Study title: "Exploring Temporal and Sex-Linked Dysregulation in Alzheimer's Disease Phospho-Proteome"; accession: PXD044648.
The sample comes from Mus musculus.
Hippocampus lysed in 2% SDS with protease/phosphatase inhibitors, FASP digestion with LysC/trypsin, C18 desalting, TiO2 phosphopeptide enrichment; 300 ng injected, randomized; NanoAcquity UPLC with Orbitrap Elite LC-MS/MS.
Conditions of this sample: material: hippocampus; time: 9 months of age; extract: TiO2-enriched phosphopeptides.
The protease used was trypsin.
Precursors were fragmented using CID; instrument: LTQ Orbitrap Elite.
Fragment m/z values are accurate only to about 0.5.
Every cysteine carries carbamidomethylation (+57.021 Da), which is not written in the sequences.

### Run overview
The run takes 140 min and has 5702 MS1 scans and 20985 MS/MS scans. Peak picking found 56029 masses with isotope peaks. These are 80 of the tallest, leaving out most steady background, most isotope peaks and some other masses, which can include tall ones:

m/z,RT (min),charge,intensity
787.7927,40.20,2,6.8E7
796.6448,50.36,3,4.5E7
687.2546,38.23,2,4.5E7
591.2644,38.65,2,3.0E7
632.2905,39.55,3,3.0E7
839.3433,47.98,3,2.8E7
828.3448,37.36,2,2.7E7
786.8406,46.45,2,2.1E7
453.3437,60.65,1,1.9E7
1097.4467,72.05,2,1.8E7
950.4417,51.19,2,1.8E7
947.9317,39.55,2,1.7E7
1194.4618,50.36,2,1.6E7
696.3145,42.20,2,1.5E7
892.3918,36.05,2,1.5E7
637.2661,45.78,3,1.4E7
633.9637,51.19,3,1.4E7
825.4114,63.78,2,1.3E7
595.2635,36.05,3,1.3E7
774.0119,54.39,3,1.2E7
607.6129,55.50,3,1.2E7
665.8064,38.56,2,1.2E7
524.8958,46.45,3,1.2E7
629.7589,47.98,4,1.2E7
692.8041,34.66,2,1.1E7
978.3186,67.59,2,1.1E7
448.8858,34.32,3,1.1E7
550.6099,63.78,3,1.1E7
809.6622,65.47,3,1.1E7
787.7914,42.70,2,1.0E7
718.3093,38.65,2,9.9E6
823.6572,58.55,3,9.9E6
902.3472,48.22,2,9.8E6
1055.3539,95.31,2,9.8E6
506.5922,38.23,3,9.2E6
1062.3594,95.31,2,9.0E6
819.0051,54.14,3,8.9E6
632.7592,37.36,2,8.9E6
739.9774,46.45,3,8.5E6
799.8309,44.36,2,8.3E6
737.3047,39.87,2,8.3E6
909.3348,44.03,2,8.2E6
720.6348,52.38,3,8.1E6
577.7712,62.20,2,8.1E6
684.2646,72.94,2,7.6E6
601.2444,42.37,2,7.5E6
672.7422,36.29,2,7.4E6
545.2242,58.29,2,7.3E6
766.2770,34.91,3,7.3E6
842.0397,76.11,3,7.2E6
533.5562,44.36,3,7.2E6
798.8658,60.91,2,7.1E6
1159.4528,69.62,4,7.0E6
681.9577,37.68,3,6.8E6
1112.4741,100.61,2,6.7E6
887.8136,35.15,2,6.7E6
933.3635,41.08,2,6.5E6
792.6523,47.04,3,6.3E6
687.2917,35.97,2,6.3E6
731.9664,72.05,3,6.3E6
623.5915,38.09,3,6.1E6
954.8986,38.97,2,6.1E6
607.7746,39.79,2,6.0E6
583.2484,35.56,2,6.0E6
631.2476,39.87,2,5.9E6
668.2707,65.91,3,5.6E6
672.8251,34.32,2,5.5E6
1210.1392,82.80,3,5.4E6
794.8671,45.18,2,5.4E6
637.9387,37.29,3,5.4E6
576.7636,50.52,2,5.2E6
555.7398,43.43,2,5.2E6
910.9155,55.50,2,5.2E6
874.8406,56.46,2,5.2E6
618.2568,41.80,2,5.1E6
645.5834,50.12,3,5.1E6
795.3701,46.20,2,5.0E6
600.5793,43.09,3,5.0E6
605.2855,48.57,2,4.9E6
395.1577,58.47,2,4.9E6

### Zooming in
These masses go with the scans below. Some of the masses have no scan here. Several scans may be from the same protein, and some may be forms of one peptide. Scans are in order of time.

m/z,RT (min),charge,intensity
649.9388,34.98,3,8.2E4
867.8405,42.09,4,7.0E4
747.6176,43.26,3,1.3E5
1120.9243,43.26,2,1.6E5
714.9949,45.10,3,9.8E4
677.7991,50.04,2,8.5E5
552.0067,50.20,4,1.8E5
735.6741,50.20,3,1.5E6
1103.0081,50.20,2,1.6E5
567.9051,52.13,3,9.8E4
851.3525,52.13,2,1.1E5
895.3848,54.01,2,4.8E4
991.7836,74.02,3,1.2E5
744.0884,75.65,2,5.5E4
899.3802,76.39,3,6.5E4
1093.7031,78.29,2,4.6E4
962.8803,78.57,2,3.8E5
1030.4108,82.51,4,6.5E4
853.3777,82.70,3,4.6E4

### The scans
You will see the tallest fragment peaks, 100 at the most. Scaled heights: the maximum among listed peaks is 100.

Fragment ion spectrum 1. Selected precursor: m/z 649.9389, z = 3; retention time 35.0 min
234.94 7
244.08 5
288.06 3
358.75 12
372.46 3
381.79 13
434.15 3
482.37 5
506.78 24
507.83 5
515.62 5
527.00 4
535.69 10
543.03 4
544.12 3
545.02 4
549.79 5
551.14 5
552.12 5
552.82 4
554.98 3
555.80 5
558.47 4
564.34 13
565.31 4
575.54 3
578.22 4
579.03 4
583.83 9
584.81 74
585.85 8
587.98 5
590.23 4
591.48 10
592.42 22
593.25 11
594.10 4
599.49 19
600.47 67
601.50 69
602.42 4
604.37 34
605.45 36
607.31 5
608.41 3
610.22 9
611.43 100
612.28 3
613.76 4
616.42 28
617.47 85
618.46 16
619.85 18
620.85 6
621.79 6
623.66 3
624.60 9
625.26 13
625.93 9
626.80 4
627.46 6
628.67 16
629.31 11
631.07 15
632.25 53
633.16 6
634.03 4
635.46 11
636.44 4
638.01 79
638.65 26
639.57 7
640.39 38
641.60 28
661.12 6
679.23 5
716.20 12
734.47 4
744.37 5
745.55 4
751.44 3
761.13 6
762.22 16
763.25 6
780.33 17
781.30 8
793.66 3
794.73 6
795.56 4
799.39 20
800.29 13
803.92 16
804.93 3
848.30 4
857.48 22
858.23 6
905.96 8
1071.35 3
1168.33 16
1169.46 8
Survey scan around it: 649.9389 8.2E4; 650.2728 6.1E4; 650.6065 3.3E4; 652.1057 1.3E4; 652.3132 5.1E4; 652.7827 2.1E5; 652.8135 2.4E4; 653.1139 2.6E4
Potential peptides:
1. HPASAQSTPSST[Phospho]PHAS[Phospho]PK (confidence 55%)
2. HPASAQSTPS[Phospho]STPHAS[Phospho]PK (confidence 25%)
3. HPASAQSTPSS[Phospho]TPHAS[Phospho]PK (confidence 15%)
Protein: Putative monooxygenase p33MONOX (P33monox, Q9DBN4)
Labelled peaks (best match): [(244.08, "y2"), (358.75, "y6^2"), (564.34, "a6"), (584.81, "y10^2"), (592.42, "b6"), (593.25, "b6 M+1"), (601.50, "b17^3"), (604.37, "y17^3"), (616.42, "b13-H3PO4^2"), (617.47, "p-H3PO4^3"), (635.46, "y11^2"), (716.20, "y6"), (762.22, "b8-H2O"), (780.33, "b8"), (781.30, "b8 M+1"), (799.39, "y7-H3PO4"), (800.29, "y7-H3PO4 M+1"), (803.92, "b16-H3PO4^2"), (857.48, "y16^2"), (905.96, "y17^2"), (1071.35, "y9"), (1168.33, "y10"), (1169.46, "y10 M+1")]

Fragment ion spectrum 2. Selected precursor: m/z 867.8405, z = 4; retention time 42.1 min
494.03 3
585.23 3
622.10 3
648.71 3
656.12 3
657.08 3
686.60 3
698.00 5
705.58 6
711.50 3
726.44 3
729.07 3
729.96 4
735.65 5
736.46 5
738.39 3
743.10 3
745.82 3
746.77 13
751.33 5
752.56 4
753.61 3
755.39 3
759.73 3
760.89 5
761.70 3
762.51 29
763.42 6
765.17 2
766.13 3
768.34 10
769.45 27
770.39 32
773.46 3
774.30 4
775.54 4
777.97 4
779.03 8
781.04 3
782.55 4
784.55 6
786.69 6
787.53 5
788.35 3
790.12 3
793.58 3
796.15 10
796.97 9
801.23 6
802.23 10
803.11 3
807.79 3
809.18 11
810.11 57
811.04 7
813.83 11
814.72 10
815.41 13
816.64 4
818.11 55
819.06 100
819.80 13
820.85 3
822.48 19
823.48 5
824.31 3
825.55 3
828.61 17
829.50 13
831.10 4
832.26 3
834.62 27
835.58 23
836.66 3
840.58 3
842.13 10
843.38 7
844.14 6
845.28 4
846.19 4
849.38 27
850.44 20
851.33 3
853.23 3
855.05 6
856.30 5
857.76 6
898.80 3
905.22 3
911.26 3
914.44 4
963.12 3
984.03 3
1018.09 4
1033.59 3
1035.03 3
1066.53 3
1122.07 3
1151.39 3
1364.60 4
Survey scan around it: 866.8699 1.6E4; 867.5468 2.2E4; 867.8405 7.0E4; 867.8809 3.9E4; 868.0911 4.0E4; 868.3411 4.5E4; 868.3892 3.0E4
Potential peptides:
1. [Gln->pyro-Glu]-QQECQQESQQECQQESQQESQQESQQGSS (confidence 60%)
Protein: Protein S100-A16 (S100a16, Q9D708), if the peptide is right
Labelled peaks: [(768.34, "b6-NH3"), (914.44, "b7")]

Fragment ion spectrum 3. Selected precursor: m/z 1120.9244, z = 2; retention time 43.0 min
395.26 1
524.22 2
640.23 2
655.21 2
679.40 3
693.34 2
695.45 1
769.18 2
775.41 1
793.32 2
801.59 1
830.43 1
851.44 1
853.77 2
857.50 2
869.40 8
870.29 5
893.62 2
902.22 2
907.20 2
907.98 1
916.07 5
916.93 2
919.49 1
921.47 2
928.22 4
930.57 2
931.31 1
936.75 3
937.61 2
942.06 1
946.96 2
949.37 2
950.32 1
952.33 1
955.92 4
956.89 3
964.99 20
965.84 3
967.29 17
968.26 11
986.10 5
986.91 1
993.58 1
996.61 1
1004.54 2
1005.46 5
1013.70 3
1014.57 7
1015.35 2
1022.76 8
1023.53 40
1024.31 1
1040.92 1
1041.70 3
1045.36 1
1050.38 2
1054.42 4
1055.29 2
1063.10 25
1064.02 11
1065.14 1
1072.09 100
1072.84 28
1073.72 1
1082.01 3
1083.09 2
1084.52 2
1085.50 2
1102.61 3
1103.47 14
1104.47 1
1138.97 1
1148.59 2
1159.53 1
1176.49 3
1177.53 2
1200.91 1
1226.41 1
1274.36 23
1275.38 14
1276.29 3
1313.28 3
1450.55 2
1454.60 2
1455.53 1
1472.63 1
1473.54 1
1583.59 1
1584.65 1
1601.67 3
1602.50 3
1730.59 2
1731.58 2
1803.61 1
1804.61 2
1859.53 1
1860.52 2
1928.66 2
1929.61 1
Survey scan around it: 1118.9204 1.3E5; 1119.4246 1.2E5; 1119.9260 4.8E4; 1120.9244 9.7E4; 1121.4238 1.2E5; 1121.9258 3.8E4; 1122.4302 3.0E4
Potential peptides:
1. AAQS[Phospho]PQQHSSGDPTEEES[Phospho]PV (confidence 99%)
Protein: Monocarboxylate transporter 1 (Slc16a1, P53986)
Labelled peaks: [(693.34, "b7-H3PO4"), (769.18, "y6"), (830.43, "b8-H3PO4"), (869.40, "y8-H3PO4"), (928.22, "b8"), (936.75, "y17-H3PO4^2"), (964.99, "b18-H3PO4^2"), (967.29, "y8"), (968.26, "y8 M+1"), (986.10, "y17^2"), (1072.09, "p-H3PO4^2"), (1102.61, "b10"), (1176.49, "b12-H3PO4"), (1177.53, "b12-H3PO4 M+1"), (1274.36, "b12"), (1275.38, "b12 M+1"), (1313.28, "y12"), (1601.67, "b15"), (1602.50, "b15 M+1"), (1928.66, "b18-H3PO4"), (1929.61, "b18-H3PO4 M+1")]

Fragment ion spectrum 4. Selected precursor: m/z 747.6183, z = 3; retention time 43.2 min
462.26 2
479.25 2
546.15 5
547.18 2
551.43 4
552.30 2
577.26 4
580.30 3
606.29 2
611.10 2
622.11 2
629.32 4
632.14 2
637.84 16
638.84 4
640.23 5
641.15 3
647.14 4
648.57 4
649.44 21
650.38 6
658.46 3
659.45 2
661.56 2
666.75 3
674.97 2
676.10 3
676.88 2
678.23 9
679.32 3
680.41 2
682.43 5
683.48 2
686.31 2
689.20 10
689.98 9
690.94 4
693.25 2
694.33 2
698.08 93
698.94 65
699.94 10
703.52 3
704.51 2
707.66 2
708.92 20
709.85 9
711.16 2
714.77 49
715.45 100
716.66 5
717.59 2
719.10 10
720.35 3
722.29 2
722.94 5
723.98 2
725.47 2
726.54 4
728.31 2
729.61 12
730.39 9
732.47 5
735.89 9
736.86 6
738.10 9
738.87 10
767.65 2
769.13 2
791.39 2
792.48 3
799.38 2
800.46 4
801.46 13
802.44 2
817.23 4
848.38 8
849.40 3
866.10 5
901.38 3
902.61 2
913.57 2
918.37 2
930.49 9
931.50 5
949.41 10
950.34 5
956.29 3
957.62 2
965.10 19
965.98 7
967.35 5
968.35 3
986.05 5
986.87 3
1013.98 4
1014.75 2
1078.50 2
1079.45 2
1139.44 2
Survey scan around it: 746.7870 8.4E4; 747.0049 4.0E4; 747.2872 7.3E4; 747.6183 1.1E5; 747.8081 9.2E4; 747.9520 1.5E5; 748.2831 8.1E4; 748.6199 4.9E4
Potential peptides:
1. AAQS[Phospho]PQQHSSGDPTEEES[Phospho]PV (confidence 35%)
2. AAQSPQQHS[Phospho]SGDPTEEES[Phospho]PV (confidence 30%)
3. AAQSPQQHSS[Phospho]GDPTEEES[Phospho]PV (confidence 30%)
Protein: Monocarboxylate transporter 1 (Slc16a1, P53986)
Labelled peaks (best match): [(637.84, "b12^2"), (640.23, "y5"), (641.15, "y5 M+1"), (693.25, "b7-H3PO4"), (715.45, "p-H3PO4^3"), (791.39, "b7"), (801.46, "b15^2"), (930.49, "b17^2"), (949.41, "y8-H2O"), (950.34, "y8-H2O M+1"), (965.10, "b18-H3PO4^2"), (967.35, "y8"), (968.35, "y8 M+1")]

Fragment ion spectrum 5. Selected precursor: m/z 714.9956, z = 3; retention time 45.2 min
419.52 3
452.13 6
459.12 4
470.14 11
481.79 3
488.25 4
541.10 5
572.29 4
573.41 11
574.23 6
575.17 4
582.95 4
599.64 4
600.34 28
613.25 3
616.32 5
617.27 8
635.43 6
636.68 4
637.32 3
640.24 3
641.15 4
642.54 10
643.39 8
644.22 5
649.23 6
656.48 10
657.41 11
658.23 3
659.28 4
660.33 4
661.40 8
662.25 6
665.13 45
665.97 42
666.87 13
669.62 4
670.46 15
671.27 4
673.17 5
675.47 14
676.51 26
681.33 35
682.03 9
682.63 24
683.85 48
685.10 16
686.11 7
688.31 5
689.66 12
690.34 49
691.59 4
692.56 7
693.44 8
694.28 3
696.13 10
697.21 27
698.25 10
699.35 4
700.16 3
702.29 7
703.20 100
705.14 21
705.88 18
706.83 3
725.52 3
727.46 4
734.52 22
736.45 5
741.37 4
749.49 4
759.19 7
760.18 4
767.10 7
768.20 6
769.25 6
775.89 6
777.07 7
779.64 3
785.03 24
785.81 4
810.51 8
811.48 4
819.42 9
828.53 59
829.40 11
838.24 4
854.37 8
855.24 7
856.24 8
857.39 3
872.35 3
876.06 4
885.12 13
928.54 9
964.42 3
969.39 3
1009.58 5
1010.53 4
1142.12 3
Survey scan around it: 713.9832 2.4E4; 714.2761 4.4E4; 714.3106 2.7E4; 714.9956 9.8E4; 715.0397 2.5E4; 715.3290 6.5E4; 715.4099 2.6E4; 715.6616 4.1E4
Potential peptides:
1. DTASLSTTPSES[Phospho]PRAQATSR (confidence 40%)
2. DTASLSTTPS[Phospho]ESPRAQATSR (confidence 30%)
3. DTASLSTTPSESPRAQATS[Phospho]R (confidence 15%)
4. DTASLSTTPSESPRAQAT[Phospho]SR (confidence 5%)
Protein: Gephyrin (Gphn, Q8BUV3)
Labelled peaks (best match): [(470.14, "b5-H2O"), (488.25, "b5"), (676.51, "b7"), (682.63, "p-H3PO4^3"), (683.85, "y12^2"), (734.52, "y13^2"), (785.03, "y14^2"), (819.42, "y15-H2O^2"), (828.53, "y15^2"), (885.12, "y16^2"), (928.54, "y17^2")]

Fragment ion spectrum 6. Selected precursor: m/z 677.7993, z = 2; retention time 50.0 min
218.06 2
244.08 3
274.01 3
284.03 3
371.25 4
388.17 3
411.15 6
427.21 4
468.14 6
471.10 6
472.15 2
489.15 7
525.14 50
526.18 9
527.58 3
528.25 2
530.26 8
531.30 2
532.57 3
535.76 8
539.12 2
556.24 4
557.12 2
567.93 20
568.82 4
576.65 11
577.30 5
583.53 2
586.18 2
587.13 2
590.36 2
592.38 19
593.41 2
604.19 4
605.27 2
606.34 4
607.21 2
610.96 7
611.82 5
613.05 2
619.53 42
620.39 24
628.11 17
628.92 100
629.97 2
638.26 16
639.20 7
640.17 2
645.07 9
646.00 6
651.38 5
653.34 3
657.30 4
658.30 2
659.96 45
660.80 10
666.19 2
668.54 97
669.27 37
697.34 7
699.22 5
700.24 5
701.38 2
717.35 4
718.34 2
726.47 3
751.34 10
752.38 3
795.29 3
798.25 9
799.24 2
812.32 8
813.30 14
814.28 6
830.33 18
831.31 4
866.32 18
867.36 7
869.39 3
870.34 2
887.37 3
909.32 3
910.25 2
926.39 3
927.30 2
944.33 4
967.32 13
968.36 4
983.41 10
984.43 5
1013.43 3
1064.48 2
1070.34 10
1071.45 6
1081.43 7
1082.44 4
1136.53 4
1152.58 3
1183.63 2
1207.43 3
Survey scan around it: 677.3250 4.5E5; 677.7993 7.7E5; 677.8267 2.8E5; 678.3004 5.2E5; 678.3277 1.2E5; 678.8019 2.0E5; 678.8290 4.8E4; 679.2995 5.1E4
Potential peptides:
1. SDANTDLIGGS[Phospho]PK (confidence 99%)
Protein: Monocarboxylate transporter 1 (Slc16a1, P53986)
Labelled peaks: [(244.08, "y2"), (274.01, "b3"), (388.17, "b4"), (411.15, "y3"), (427.21, "y5-H3PO4"), (468.14, "y4"), (471.10, "b5-H2O"), (489.15, "b5"), (525.14, "y5"), (526.18, "y5 M+1"), (567.93, "y11-H2O^2"), (576.65, "y11^2"), (586.18, "b6-H2O"), (604.19, "b6"), (605.27, "b6 M+1"), (628.92, "p-H3PO4^2"), (638.26, "y6"), (639.20, "y6 M+1"), (653.34, "y7-H3PO4"), (668.54, "p-H2O^2"), (699.22, "b7-H2O"), (717.35, "b7"), (718.34, "b7 M+1"), (751.34, "y7"), (752.38, "y7 M+1"), (812.32, "b8-H2O"), (813.30, "b8-NH3"), (814.28, "b8-NH3 M+1"), (830.33, "b8"), (831.31, "b8 M+1"), (866.32, "y8"), (867.36, "y8 M+1"), (887.37, "b9"), (926.39, "b10-H2O"), (944.33, "b10"), (967.32, "y9"), (968.36, "y9 M+1"), (983.41, "y10-H3PO4"), (984.43, "y10-H3PO4 M+1"), (1013.43, "b11-H3PO4"), (1081.43, "y10"), (1082.44, "y10 M+1")]

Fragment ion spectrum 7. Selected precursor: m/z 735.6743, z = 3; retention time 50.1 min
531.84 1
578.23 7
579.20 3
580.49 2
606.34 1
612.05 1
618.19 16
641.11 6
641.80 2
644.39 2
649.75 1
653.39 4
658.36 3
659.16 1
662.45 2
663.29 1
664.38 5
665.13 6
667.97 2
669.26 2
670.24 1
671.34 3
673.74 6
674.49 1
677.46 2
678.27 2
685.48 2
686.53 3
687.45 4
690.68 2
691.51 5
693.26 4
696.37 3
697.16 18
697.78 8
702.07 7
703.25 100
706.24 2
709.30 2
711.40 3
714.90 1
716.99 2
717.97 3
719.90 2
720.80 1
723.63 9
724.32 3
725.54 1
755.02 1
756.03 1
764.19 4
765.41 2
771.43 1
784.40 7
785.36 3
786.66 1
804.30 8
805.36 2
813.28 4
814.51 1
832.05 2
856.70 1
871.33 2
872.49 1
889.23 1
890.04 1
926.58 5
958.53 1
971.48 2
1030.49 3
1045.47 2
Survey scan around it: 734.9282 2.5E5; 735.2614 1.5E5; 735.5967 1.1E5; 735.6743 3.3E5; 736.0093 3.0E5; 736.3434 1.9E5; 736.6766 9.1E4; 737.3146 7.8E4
Potential peptides:
1. DAS[Phospho]PGRGSHSQSSSPGALTLGR (confidence 90%)
Protein: Synapsin-1 (Syn1, O88935)
Labelled peaks: [(618.19, "y19^3"), (662.45, "b14-H3PO4^2"), (664.38, "b6"), (687.45, "y7"), (697.78, "y21^3"), (703.25, "p-H3PO4^3"), (784.40, "y8"), (785.36, "y8 M+1"), (926.58, "y19^2")]

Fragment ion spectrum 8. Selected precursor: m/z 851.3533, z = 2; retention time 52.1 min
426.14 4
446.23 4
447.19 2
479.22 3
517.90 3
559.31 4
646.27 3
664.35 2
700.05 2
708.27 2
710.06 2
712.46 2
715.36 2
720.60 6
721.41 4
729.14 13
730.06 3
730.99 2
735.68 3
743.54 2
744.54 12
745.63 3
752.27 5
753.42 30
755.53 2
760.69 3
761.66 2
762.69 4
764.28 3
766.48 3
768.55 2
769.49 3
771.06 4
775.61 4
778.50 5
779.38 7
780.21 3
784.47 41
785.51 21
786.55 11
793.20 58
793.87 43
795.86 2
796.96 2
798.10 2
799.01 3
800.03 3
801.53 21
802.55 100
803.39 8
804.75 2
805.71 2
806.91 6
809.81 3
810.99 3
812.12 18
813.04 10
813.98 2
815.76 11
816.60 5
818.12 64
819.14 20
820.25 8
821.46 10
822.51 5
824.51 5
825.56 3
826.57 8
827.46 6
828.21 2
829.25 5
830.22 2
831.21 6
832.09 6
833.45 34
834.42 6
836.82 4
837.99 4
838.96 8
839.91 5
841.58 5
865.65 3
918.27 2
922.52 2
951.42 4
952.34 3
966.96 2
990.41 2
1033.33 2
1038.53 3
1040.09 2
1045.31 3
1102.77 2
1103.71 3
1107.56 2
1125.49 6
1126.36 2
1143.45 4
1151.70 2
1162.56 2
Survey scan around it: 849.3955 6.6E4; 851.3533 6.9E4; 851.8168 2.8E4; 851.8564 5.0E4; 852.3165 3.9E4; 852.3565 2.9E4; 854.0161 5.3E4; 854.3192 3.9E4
Potential peptides:
1. GSHS[Phospho]QSSS[Phospho]PGALTLGR (confidence 60%)
2. GSHS[Phospho]QSS[Phospho]SPGALTLGR (confidence 15%)
3. GSHSQS[Phospho]SS[Phospho]PGALTLGR (confidence 10%)
4. GS[Phospho]HSQSSS[Phospho]PGALTLGR (confidence 5%)
Protein: Synapsin-1 (Syn1, O88935)
Labelled peaks (best match): [(446.23, "y4"), (479.22, "b5-H3PO4"), (646.27, "b6-H2O"), (664.35, "b6"), (766.48, "y8-H2O"), (784.47, "y8"), (785.51, "y8 M+1"), (802.55, "p-H3PO4^2"), (918.27, "b8"), (951.42, "y9"), (952.34, "y9 M+1"), (1038.53, "y10"), (1045.31, "b11-H3PO4"), (1107.56, "y11-H2O"), (1143.45, "b11")]

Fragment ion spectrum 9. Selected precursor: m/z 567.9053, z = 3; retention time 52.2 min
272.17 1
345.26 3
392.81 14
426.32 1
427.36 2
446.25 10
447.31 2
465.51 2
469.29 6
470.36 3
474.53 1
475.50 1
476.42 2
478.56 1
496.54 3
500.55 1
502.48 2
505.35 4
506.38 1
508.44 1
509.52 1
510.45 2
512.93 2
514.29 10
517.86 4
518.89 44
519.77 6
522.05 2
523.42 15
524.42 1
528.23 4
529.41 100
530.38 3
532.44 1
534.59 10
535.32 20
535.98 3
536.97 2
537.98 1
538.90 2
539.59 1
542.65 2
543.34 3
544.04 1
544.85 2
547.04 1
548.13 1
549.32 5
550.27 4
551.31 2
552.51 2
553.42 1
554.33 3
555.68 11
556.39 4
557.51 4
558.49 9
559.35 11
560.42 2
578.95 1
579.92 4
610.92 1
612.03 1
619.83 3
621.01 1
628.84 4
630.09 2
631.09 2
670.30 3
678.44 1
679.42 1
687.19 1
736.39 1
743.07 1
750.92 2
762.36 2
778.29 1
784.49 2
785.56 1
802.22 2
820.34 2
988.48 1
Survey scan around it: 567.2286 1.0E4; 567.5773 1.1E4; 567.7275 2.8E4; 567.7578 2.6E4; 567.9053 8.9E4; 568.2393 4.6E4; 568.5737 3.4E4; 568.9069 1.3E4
Potential peptides:
1. GSHS[Phospho]QSSS[Phospho]PGALTLGR (confidence 40%)
2. GS[Phospho]HSQSSS[Phospho]PGALTLGR (confidence 35%)
3. GSHSQS[Phospho]SS[Phospho]PGALTLGR (confidence 10%)
Protein: Synapsin-1 (Syn1, O88935)
Labelled peaks (best match): [(345.26, "y3"), (392.81, "y8^2"), (446.25, "y4"), (447.31, "y4 M+1"), (476.42, "y9^2"), (523.42, "b11-H3PO4^2"), (535.32, "p-H3PO4^3"), (559.35, "y5"), (560.42, "y5 M+1"), (579.92, "b12-H3PO4^2"), (628.84, "b12^2"), (820.34, "b8-H3PO4")]

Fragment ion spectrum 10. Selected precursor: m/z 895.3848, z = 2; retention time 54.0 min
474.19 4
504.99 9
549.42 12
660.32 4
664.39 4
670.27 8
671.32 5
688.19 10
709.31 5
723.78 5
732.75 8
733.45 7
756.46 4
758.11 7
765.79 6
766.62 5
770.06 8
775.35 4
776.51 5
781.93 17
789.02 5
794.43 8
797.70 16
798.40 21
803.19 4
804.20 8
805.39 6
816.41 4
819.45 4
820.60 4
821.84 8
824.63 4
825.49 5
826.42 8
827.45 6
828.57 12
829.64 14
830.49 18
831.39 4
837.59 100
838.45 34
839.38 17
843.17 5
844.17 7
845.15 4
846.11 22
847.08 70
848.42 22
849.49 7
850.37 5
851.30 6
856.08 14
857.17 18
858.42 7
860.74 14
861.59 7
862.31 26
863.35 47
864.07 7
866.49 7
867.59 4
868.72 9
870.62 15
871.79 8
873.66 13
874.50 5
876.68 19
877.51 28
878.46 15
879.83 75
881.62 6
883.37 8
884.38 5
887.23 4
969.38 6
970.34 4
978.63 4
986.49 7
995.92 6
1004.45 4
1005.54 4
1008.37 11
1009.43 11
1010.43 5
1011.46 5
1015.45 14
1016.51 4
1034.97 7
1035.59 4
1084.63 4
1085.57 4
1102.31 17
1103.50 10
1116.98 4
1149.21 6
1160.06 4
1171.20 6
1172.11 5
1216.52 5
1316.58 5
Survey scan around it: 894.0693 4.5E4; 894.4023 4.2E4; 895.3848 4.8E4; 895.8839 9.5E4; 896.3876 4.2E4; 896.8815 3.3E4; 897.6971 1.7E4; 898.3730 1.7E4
Potential peptides:
1. SPCETISS[Phospho]PSSTLESK (confidence 40%)
2. SPCETISSPS[Phospho]STLESK (confidence 25%)
3. SPCETISSPSSTLES[Phospho]K (confidence 10%)
4. SPCETISSPSS[Phospho]TLESK (confidence 5%)
Protein: Protein TANC1 (Tanc1, Q0VGY8)
Labelled peaks (best match): [(474.19, "b4"), (660.32, "a6"), (664.39, "y6"), (670.27, "b6-H2O"), (688.19, "b6"), (733.45, "y7-H2O"), (775.35, "b7"), (830.49, "y8-H2O"), (848.42, "y8"), (849.49, "y8 M+1"), (1004.45, "y10-H3PO4"), (1015.45, "y9"), (1016.51, "y9 M+1"), (1102.31, "y10"), (1103.50, "y10 M+1"), (1216.52, "b12-H3PO4"), (1316.58, "y12")]

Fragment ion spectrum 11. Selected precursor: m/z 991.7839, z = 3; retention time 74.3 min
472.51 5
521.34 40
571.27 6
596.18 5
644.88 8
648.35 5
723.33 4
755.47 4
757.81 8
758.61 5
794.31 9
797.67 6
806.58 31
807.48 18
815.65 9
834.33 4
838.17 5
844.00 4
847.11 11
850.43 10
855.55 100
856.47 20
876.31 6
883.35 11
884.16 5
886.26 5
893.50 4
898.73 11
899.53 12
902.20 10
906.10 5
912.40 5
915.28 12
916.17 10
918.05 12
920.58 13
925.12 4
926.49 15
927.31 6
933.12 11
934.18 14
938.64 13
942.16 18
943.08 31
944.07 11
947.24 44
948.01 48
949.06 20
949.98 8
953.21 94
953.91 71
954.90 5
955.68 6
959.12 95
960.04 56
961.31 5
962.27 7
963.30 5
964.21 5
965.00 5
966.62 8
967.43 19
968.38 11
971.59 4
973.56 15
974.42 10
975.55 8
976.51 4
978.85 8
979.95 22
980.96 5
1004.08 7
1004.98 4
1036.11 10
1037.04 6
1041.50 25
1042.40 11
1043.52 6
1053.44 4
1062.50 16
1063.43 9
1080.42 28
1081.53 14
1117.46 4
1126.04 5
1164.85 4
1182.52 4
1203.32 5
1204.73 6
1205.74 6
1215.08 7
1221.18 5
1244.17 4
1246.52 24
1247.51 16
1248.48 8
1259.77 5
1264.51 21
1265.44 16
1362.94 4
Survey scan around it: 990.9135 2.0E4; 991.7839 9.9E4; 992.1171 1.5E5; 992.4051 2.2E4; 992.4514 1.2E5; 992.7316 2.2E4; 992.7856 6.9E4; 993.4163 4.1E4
Potential peptides:
1. EVHDELEDLPSPPPPLS[Phospho]PPPTTS[Phospho]PHK (confidence 80%)
2. EVHDELEDLPSPPPPLS[Phospho]PPPTT[Phospho]SPHK (confidence 10%)
3. EVHDELEDLPSPPPPLS[Phospho]PPPT[Phospho]TSPHK (confidence 10%)
Protein: Gephyrin (Gphn, Q8BUV3)
Labelled peaks (best match): [(521.34, "y9^2"), (723.33, "b6"), (806.58, "y15-H3PO4^2 or y14^2"), (834.33, "b7-H2O"), (855.55, "y15^2"), (883.35, "b16^2 or y24-H3PO4^3"), (898.73, "y16^2 or y17-H3PO4^2"), (918.05, "b17-H3PO4^2"), (926.49, "y8-H2O"), (927.31, "y8-H2O M+1"), (943.08, "b25^3 or y25-H2O^3"), (947.24, "y17^2"), (959.12, "p-H3PO4^3"), (966.62, "b18-H3PO4^2"), (967.43, "b8"), (968.38, "b8 M+1"), (1004.08, "y18^2"), (1041.50, "y9"), (1042.40, "y9 M+1"), (1062.50, "b9-H2O"), (1063.43, "b9-H2O M+1"), (1080.42, "b9"), (1081.53, "b9 M+1"), (1126.04, "y20^2"), (1164.85, "b22-H3PO4^2"), (1182.52, "y21^2"), (1246.52, "b11-H2O"), (1247.51, "b11-H2O M+1"), (1264.51, "b11"), (1265.44, "b11 M+1")]

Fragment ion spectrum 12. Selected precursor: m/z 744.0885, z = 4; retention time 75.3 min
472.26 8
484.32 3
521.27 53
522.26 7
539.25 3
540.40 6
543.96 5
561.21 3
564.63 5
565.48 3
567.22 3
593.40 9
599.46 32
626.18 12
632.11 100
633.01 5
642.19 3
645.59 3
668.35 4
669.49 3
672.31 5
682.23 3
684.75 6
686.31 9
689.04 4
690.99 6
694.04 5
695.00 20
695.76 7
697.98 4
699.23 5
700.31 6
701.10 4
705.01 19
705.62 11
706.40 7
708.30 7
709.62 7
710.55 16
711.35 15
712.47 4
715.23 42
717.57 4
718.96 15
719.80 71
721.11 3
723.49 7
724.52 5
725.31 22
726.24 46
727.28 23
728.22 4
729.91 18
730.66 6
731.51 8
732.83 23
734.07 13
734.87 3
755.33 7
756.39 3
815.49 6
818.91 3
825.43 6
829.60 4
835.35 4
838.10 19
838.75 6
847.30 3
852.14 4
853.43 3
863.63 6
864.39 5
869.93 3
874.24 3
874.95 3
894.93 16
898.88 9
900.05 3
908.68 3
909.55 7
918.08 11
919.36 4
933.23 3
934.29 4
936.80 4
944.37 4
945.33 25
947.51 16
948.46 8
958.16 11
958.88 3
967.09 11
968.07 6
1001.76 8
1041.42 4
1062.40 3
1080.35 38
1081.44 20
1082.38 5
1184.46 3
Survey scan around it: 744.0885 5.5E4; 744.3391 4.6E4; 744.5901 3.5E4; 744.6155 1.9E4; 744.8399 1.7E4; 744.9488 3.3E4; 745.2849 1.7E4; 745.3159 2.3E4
Potential peptides:
1. EVHDELEDLPS[Phospho]PPPPLSPPPTTS[Phospho]PHK (confidence 80%)
2. EVHDELEDLPS[Phospho]PPPPLSPPPTT[Phospho]SPHK (confidence 10%)
3. EVHDELEDLPS[Phospho]PPPPLSPPPT[Phospho]TSPHK (confidence 5%)
Protein: Gephyrin (Gphn, Q8BUV3)
Labelled peaks (best match): [(521.27, "y9^2"), (599.46, "y17-H3PO4^3 or y16^3"), (632.11, "y17^3"), (719.80, "p-H3PO4^4"), (847.30, "y7"), (898.88, "y16^2"), (918.08, "b17-H3PO4^2"), (944.37, "y8"), (947.51, "y17^2"), (958.16, "b17-H2O^2"), (967.09, "b17^2"), (1041.42, "y9"), (1080.35, "b9"), (1081.44, "b9 M+1")]

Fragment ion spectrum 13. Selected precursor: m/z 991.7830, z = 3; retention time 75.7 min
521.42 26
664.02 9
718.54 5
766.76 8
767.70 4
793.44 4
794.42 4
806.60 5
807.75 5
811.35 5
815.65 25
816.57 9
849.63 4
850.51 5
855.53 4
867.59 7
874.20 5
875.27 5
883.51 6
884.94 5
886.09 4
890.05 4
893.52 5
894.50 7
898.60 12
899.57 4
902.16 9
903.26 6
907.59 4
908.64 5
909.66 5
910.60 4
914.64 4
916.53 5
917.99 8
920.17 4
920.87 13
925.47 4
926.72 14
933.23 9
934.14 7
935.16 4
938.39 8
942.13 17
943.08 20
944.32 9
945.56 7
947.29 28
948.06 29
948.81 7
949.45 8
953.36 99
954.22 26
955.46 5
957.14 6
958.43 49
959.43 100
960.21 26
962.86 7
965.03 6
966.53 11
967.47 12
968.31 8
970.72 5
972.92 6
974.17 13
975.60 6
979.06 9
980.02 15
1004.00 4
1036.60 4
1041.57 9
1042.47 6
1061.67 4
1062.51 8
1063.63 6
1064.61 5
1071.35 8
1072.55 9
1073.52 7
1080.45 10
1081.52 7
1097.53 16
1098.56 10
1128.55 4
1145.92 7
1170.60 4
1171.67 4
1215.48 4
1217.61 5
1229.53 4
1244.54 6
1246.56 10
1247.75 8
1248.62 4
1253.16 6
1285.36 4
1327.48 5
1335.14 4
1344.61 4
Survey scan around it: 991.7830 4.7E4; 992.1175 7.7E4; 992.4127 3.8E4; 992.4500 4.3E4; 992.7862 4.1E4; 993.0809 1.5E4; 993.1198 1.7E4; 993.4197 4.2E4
Potential peptides:
1. EVHDELEDLPS[Phospho]PPPPLSPPPTTS[Phospho]PHK (confidence 70%)
2. EVHDELEDLPS[Phospho]PPPPLSPPPTT[Phospho]SPHK (confidence 5%)
3. EVHDELEDLPS[Phospho]PPPPLSPPPT[Phospho]TSPHK (confidence 5%)
4. EVHDELEDLPSPPPPLS[Phospho]PPPTTS[Phospho]PHK (confidence 5%)
Protein: Gephyrin (Gphn, Q8BUV3)
Labelled peaks (best match): [(521.42, "y9^2"), (766.76, "y15-H3PO4^2 or y14^2"), (815.65, "y15^2"), (917.99, "b17-H3PO4^2"), (947.29, "y17^2"), (949.45, "b8-H2O"), (959.43, "p-H3PO4^3"), (966.53, "b18-H3PO4^2"), (967.47, "b8"), (968.31, "b8 M+1"), (1041.57, "y9"), (1042.47, "y9 M+1"), (1062.51, "b9-H2O"), (1080.45, "b9"), (1081.52, "b9 M+1"), (1128.55, "y10"), (1246.56, "b11-H3PO4"), (1247.75, "b11-H3PO4 M+1"), (1344.61, "b11")]

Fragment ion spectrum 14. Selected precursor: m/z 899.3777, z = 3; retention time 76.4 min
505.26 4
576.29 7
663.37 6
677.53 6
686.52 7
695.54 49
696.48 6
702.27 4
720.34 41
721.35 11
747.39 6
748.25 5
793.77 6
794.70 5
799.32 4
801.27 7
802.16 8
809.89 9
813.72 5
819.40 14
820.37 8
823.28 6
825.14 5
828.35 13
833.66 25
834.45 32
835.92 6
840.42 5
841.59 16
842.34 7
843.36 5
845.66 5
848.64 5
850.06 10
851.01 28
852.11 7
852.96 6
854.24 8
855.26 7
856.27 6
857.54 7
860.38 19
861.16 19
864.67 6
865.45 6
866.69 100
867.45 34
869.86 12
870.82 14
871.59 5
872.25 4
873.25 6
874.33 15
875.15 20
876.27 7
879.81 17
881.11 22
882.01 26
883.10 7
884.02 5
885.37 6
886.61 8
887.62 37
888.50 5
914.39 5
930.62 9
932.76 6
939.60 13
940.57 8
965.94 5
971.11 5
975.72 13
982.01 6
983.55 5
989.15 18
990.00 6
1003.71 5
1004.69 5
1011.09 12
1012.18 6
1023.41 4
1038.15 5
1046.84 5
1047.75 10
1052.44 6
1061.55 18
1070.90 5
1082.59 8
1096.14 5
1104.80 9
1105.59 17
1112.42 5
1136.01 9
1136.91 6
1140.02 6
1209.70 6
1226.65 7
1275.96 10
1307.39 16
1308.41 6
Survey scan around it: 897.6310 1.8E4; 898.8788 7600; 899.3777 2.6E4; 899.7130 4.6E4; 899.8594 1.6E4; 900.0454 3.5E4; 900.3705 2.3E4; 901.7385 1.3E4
Potential peptides:
1. SDDGLSTAS[Phospho]S[Phospho]PEPGTSDLVGSASSALK (confidence 60%)
2. SDDGLS[Phospho]TASS[Phospho]PEPGTSDLVGSASSALK (confidence 10%)
3. SDDGLST[Phospho]ASS[Phospho]PEPGTSDLVGSASSALK (confidence 5%)
4. S[Phospho]DDGLSTASS[Phospho]PEPGTSDLVGSASSALK (confidence 5%)
Protein: BCL11 transcription factor A (Bcl11a, Q9QYE3)
Labelled peaks (best match): [(505.26, "y5"), (576.29, "y6"), (663.37, "y7"), (695.54, "y15^2"), (720.34, "y8"), (721.35, "y8 M+1"), (747.39, "b8"), (819.40, "y9"), (820.37, "y9 M+1"), (833.66, "b17-H3PO4^2"), (866.69, "p-H3PO4^3"), (939.60, "b18^2"), (975.72, "y19^2"), (989.15, "b19^2"), (1011.09, "y20^2"), (1047.75, "y11 or b22-H3PO4^2"), (1061.55, "y21^2"), (1104.80, "y22^2"), (1275.96, "b26^2"), (1307.39, "b12"), (1308.41, "b12 M+1")]

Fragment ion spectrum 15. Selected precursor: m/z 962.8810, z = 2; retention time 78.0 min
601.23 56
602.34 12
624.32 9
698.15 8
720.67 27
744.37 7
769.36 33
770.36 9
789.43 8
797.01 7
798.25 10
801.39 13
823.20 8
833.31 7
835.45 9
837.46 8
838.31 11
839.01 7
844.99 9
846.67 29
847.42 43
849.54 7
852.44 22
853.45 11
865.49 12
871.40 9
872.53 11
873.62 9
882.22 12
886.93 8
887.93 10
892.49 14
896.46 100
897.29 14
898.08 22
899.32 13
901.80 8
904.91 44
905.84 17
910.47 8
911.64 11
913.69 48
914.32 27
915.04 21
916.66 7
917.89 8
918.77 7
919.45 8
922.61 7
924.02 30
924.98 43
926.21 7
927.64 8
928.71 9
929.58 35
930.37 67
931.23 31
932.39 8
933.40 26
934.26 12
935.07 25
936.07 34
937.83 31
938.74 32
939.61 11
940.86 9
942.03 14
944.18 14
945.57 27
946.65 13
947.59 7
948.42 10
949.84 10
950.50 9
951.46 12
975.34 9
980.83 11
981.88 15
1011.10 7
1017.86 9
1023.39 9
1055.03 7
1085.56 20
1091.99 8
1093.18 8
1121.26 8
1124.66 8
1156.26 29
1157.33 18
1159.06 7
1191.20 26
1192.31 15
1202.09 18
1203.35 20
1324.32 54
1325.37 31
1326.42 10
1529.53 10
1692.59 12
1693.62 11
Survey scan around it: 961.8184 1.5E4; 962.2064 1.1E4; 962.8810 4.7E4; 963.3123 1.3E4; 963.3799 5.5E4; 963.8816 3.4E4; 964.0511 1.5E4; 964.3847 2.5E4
Potential peptides:
1. ILDQMPAT[Phospho]PSS[Phospho]PMYVD (confidence 75%)
2. ILDQMPAT[Phospho]PS[Phospho]SPMYVD (confidence 20%)
Protein: Dual specificity mitogen-activated protein kinase kinase 4 (Map2k4, P47809)
Labelled peaks (best match): [(601.23, "b5"), (602.34, "b5 M+1"), (624.32, "y5"), (698.15, "b6"), (769.36, "b7"), (770.36, "b7 M+1"), (852.44, "b8-H3PO4"), (853.45, "b8-H3PO4 M+1"), (913.69, "p-H3PO4^2"), (933.40, "b8-NH3"), (934.26, "b8-NH3 M+1"), (950.50, "b8"), (975.34, "y8"), (1156.26, "y9"), (1157.33, "y9 M+1"), (1203.35, "b11-H3PO4"), (1324.32, "y11"), (1325.37, "y11 M+1"), (1529.53, "b13"), (1692.59, "b14")]

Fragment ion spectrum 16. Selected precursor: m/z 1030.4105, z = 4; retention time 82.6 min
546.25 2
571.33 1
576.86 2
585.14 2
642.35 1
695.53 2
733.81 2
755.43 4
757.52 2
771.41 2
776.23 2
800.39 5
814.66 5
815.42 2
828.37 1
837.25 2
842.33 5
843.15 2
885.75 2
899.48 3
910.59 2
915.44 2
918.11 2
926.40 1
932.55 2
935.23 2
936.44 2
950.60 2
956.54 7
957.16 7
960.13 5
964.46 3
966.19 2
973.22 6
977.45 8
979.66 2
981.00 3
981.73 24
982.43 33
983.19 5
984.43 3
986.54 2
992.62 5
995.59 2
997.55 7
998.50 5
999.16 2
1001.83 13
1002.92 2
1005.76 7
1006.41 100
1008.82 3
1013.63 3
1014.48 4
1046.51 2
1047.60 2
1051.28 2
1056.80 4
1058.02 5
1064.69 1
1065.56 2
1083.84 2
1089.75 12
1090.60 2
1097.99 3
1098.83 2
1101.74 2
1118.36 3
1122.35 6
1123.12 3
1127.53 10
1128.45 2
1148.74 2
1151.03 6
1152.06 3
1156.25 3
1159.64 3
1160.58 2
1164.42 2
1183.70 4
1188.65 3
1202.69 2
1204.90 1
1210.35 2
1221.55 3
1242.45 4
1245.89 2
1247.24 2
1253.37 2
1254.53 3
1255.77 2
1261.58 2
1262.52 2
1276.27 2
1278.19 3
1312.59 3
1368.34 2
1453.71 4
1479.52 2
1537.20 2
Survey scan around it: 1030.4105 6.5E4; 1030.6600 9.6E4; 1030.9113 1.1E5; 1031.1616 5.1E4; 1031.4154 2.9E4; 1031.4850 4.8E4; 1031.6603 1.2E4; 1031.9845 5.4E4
Potential peptides:
1. SPLCLALPGHPGALEGRPEEDEDT[Phospho]EDS[Phospho]EES[Phospho]DEELR (confidence 75%)
Protein: Serine/threonine-protein kinase LMTK1 (Aatk, Q80YE4), if the peptide is right
Labelled peaks: [(755.43, "b7"), (977.45, "b19^2"), (1006.41, "p-H3PO4^4"), (1046.51, "b10"), (1089.75, "y27^3 or y28-H3PO4^3"), (1127.53, "y29-H3PO4^3"), (1537.20, "y25^2")]

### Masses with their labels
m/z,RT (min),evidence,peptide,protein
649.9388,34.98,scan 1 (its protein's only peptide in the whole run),HPASAQSTPSST[Phospho]PHAS[Phospho]PK (site uncertain),P33monox (rests on one peptide)
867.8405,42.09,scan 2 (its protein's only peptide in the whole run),[Gln->pyro-Glu]-QQECQQESQQECQQESQQESQQESQQGSS (uncertain),"S100a16, if the peptide is right (rests on one peptide)"
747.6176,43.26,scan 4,AAQS[Phospho]PQQHSSGDPTEEES[Phospho]PV (site uncertain),Slc16a1
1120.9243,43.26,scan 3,AAQS[Phospho]PQQHSSGDPTEEES[Phospho]PV,Slc16a1
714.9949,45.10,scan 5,DTASLSTTPSES[Phospho]PRAQATSR (site uncertain),Gphn
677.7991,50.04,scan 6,SDANTDLIGGS[Phospho]PK,Slc16a1
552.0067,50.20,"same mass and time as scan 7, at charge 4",DAS[Phospho]PGRGSHSQSSSPGALTLGR,Syn1
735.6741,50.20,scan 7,DAS[Phospho]PGRGSHSQSSSPGALTLGR,Syn1
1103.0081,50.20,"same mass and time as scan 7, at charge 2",DAS[Phospho]PGRGSHSQSSSPGALTLGR,Syn1
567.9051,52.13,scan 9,GSHS[Phospho]QSSS[Phospho]PGALTLGR (site uncertain),Syn1
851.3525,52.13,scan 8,GSHS[Phospho]QSSS[Phospho]PGALTLGR (site uncertain),Syn1
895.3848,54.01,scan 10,SPCETISS[Phospho]PSSTLESK (site uncertain),Tanc1
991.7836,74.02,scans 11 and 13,EVHDELEDLPSPPPPLS[Phospho]PPPTTS[Phospho]PHK (site uncertain),Gphn
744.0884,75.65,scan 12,EVHDELEDLPS[Phospho]PPPPLSPPPTTS[Phospho]PHK (site uncertain),Gphn
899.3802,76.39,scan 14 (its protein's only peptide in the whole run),SDDGLSTAS[Phospho]S[Phospho]PEPGTSDLVGSASSALK (site uncertain),Bcl11a (rests on one peptide)
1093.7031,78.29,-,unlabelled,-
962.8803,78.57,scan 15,ILDQMPAT[Phospho]PSS[Phospho]PMYVD (site uncertain),Map2k4
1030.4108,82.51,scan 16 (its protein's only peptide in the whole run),SPLCLALPGHPGALEGRPEEDEDT[Phospho]EDS[Phospho]EES[Phospho]DEELR (uncertain),"Aatk, if the peptide is right (rests on one peptide)"
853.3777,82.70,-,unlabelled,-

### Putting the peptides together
- Scans 3, 4 and 6: 2 peptides of Monocarboxylate transporter 1 (Slc16a1, P53986). These scans cover residues 220-232 and 474-493 of its 493 residues.
- Scans 5, 11, 12 and 13: 2 peptides of Gephyrin (Gphn, Q8BUV3). These scans cover residues 178-203 and 259-278 of its 769 residues.
- Scans 7, 8 and 9: 2 peptides of Synapsin-1 (Syn1, O88935). These scans cover residues 425-446 of its 706 residues.